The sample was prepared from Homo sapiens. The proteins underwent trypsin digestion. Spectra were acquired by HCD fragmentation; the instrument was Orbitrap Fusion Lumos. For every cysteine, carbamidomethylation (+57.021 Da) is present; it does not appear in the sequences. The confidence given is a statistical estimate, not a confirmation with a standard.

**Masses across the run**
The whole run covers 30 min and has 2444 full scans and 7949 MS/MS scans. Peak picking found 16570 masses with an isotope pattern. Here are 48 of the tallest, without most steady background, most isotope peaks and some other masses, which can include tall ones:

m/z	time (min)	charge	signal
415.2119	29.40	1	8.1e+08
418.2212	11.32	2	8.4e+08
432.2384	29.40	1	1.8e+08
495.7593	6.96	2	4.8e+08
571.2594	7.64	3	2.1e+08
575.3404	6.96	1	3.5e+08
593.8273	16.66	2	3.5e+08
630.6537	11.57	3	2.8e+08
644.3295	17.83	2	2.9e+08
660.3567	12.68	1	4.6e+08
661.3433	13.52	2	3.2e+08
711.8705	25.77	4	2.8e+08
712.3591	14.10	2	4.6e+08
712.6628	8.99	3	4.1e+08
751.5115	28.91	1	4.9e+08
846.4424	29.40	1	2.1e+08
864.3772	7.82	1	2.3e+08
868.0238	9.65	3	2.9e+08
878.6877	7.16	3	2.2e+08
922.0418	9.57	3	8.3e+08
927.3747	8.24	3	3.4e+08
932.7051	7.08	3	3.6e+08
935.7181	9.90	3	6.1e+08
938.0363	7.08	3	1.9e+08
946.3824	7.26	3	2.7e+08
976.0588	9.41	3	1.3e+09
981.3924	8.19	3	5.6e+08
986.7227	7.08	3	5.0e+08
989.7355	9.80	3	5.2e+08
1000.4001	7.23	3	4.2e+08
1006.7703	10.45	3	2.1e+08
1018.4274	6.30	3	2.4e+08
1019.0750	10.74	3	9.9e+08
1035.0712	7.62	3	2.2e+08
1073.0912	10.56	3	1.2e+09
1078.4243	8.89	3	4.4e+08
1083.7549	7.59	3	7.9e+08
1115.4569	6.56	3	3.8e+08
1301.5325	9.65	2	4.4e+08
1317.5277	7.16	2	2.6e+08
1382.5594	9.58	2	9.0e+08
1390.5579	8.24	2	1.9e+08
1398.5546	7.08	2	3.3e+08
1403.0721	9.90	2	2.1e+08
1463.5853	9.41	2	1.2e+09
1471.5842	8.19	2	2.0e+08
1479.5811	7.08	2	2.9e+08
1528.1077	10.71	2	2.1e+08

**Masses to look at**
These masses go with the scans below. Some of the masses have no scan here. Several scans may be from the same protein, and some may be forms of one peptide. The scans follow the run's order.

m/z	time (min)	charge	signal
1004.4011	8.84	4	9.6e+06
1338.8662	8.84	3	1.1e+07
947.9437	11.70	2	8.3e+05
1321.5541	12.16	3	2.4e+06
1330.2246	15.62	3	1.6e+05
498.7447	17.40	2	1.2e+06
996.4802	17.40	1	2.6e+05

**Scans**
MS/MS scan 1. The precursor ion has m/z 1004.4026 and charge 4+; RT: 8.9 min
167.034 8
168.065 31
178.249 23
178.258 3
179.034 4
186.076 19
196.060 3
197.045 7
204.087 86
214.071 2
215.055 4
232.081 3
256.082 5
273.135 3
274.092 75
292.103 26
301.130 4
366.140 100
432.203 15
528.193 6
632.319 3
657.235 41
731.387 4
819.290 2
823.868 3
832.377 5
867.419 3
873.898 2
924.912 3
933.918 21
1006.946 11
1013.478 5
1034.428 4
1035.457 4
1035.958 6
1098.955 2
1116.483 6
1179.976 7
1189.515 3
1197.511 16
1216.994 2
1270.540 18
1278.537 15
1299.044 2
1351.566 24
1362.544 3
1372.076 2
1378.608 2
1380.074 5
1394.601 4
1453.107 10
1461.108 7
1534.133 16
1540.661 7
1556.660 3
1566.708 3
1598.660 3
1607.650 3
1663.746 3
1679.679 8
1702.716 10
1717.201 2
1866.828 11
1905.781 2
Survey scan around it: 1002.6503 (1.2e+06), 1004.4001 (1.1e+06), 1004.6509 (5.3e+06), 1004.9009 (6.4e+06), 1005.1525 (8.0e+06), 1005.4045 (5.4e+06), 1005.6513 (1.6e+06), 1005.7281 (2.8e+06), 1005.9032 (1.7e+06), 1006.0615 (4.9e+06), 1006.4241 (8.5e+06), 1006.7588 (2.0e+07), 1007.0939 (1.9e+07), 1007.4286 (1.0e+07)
Candidates:
1. HYTN(HexNAc4Hex5Fuc1NeuAc2)SSQDVTVPCR 90%
What each peak is: 168.065 -> HexNAc-2H2O oxonium, 186.076 -> HexNAc-H2O oxonium, 204.087 -> HexNAc oxonium, 273.135 -> a2, 274.092 -> NeuAc-H2O oxonium, 292.103 -> NeuAc oxonium, 301.130 -> b2, 366.140 -> HexHexNAc oxonium, 432.203 -> y3, 528.193 -> Hex2HexNAc oxonium, 632.319 -> y5, 657.235 -> HexHexNAcNeuAc oxonium, 731.387 -> y6, 832.377 -> Y0++, 933.918 -> Y1++, 1006.946 -> Y1+Fuc++, 1035.457 -> Y2++, 1035.958 -> Y2++ 13C, 1116.483 -> Y3++, 1197.511 -> Y4++, 1278.537 -> Y5++, 1663.746 -> Y0, 1866.828 -> Y1

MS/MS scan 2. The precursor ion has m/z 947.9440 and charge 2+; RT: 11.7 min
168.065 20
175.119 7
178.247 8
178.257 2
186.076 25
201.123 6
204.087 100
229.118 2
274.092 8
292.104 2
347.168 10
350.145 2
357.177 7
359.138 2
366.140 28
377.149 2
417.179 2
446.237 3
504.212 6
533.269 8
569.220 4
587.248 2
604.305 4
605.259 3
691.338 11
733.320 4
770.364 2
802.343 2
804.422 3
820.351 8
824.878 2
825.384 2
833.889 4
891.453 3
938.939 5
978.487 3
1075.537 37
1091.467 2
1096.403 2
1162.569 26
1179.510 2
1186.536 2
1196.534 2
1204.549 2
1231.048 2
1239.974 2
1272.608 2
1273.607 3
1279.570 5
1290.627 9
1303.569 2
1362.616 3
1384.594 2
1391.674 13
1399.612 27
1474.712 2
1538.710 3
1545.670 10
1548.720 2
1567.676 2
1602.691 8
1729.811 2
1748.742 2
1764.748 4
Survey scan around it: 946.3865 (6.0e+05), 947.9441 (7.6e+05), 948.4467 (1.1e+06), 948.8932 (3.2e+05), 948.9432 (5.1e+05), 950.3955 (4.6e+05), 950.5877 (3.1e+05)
Candidates:
1. DIQM(ox)TQSPSSLSASVGDR 99%
What each peak is: 175.119 -> y1, 201.123 -> a2, 229.118 -> b2, 347.168 -> y3, 357.177 -> b3, 359.138 -> int. QM(ox)T-H2O, 377.149 -> int. QM(ox)T, 446.237 -> y4, 504.212 -> b4, 533.269 -> y5, 587.248 -> b5-H2O, 604.305 -> y6, 605.259 -> b5, 691.338 -> y7, 733.320 -> b6, 802.343 -> b7-H2O, 804.422 -> y8, 820.351 -> b7, 824.878 -> y16-H2O++, 825.384 -> y16-NH3++, 833.889 -> y16++, 891.453 -> y9, 938.939 -> p-H2O++, 978.487 -> y10, 1075.537 -> y11, 1091.467 -> b10, 1162.569 -> y12, 1186.536 -> b11-H2O, 1204.549 -> b11, 1272.608 -> y13-H2O, 1273.607 -> y13-NH3, 1290.627 -> y13, 1362.616 -> b13, 1391.674 -> y14, 1474.712 -> y15-CH4SO, 1538.710 -> y15, 1548.720 -> b15

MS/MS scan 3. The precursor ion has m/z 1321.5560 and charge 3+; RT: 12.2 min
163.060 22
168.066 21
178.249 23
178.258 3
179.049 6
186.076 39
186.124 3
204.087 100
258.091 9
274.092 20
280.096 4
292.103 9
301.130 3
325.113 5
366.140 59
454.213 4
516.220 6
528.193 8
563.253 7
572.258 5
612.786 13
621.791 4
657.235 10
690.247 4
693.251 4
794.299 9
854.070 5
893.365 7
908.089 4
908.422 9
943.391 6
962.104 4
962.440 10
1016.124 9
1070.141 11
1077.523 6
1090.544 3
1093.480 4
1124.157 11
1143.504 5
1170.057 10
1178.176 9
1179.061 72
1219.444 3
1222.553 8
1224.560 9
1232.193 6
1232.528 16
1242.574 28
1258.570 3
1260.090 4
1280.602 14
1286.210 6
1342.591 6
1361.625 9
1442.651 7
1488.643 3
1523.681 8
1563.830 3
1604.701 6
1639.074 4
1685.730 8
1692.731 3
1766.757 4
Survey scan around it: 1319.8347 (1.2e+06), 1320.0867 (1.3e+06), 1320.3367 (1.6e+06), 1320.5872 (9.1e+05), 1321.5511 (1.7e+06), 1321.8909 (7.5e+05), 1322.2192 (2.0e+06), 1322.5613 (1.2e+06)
Candidates: no confident match

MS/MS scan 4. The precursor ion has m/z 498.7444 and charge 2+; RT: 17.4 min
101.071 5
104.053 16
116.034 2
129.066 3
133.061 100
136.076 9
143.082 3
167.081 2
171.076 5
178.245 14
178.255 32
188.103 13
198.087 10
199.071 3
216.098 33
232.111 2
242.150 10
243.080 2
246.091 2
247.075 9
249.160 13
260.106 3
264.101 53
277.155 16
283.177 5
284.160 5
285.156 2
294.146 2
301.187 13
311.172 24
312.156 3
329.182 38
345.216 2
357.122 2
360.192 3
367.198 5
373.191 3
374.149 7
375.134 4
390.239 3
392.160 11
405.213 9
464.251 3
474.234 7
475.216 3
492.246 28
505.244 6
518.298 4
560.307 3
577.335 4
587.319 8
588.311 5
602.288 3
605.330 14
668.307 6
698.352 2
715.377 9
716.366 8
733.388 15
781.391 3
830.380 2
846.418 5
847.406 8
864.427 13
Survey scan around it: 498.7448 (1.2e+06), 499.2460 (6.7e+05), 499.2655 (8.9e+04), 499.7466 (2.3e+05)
Candidates:
1. NTLYLQMN 99%
What each peak is: 101.071 -> Q immonium, 104.053 -> M immonium, 116.034 -> y1-NH3, 133.061 -> y1, 136.076 -> Y immonium, 188.103 -> a2, 198.087 -> b2-H2O, 199.071 -> b2-NH3, 216.098 -> b2, 232.111 -> int. QM-CO, 242.150 -> int. LQ, 246.091 -> y2-H2O, 247.075 -> y2-NH3, 249.160 -> int. LY-CO, 260.106 -> int. QM, 264.101 -> y2, 277.155 -> int. LY, 301.187 -> a3, 311.172 -> b3-H2O, 312.156 -> b3-NH3, 329.182 -> b3, 373.191 -> int. LQM, 374.149 -> y3-H2O, 375.134 -> y3-NH3, 390.239 -> int. LYL, 392.160 -> y3, 405.213 -> int. YLQ, 464.251 -> a4, 474.234 -> b4-H2O, 475.216 -> b4-NH3, 492.246 -> b4, 505.244 -> y4, 518.298 -> int. LYLQ, 577.335 -> a5, 587.319 -> b5-H2O, 605.330 -> b5, 668.307 -> y5, 715.377 -> b6-H2O, 716.366 -> b6-NH3, 733.388 -> b6, 781.391 -> y6, 846.418 -> b7-H2O, 847.406 -> b7-NH3, 864.427 -> b7

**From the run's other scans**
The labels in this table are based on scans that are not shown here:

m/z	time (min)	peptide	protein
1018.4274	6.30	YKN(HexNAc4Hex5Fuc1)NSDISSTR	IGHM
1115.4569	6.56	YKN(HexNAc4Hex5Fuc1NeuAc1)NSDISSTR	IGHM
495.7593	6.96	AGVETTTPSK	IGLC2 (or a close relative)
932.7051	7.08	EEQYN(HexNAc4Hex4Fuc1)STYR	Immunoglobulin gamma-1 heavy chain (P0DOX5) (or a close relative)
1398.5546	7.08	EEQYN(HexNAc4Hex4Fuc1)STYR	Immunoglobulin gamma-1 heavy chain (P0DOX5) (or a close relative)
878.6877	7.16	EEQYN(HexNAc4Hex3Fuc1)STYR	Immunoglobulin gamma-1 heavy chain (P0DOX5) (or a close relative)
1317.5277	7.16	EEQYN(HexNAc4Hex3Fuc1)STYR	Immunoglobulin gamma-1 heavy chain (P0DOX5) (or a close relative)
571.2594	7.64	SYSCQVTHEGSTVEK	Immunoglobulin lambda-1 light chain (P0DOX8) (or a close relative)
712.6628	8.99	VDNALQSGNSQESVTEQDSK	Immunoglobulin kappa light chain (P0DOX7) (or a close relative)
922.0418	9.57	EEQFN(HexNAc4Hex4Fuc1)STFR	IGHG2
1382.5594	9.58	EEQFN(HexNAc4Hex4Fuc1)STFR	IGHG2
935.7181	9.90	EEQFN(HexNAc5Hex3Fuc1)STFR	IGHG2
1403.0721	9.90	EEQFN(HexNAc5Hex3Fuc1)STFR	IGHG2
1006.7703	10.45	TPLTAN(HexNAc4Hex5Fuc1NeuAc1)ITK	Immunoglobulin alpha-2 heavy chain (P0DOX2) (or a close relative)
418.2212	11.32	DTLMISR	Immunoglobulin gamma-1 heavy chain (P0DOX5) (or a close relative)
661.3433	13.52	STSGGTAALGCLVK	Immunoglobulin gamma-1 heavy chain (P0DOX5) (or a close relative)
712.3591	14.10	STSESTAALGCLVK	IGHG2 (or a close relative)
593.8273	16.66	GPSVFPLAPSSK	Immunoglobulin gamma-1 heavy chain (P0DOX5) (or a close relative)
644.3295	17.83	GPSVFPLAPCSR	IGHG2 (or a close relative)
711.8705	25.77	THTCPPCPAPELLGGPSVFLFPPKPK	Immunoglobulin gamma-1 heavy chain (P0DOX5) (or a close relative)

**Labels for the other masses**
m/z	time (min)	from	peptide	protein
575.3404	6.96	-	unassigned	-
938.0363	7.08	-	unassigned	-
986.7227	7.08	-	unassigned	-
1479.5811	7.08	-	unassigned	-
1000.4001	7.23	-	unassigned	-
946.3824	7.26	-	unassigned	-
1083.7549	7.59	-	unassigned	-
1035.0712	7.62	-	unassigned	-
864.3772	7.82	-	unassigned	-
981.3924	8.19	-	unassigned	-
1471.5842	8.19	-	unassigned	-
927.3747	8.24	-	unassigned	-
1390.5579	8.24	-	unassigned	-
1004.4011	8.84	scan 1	HYTN(HexNAc4Hex5Fuc1NeuAc2)SSQDVTVPCR	Immunoglobulin alpha-2 heavy chain (P0DOX2) (or a close relative)
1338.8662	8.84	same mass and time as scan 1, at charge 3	HYTN(HexNAc4Hex5Fuc1NeuAc2)SSQDVTVPCR	Immunoglobulin alpha-2 heavy chain (P0DOX2) (or a close relative)
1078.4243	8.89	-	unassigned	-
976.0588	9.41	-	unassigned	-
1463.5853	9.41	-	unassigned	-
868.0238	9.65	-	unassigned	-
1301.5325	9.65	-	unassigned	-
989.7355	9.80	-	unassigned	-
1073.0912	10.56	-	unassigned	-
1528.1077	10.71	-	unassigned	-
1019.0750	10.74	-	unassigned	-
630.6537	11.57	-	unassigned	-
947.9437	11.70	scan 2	DIQM(ox)TQSPSSLSASVGDR	IGKV1-39 (or a close relative)
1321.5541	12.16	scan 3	unassigned	-
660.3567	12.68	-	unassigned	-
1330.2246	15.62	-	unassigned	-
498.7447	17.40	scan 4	NTLYLQMN	IGHV3-23 (or a close relative)
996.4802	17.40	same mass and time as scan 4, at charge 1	NTLYLQMN	IGHV3-23 (or a close relative)
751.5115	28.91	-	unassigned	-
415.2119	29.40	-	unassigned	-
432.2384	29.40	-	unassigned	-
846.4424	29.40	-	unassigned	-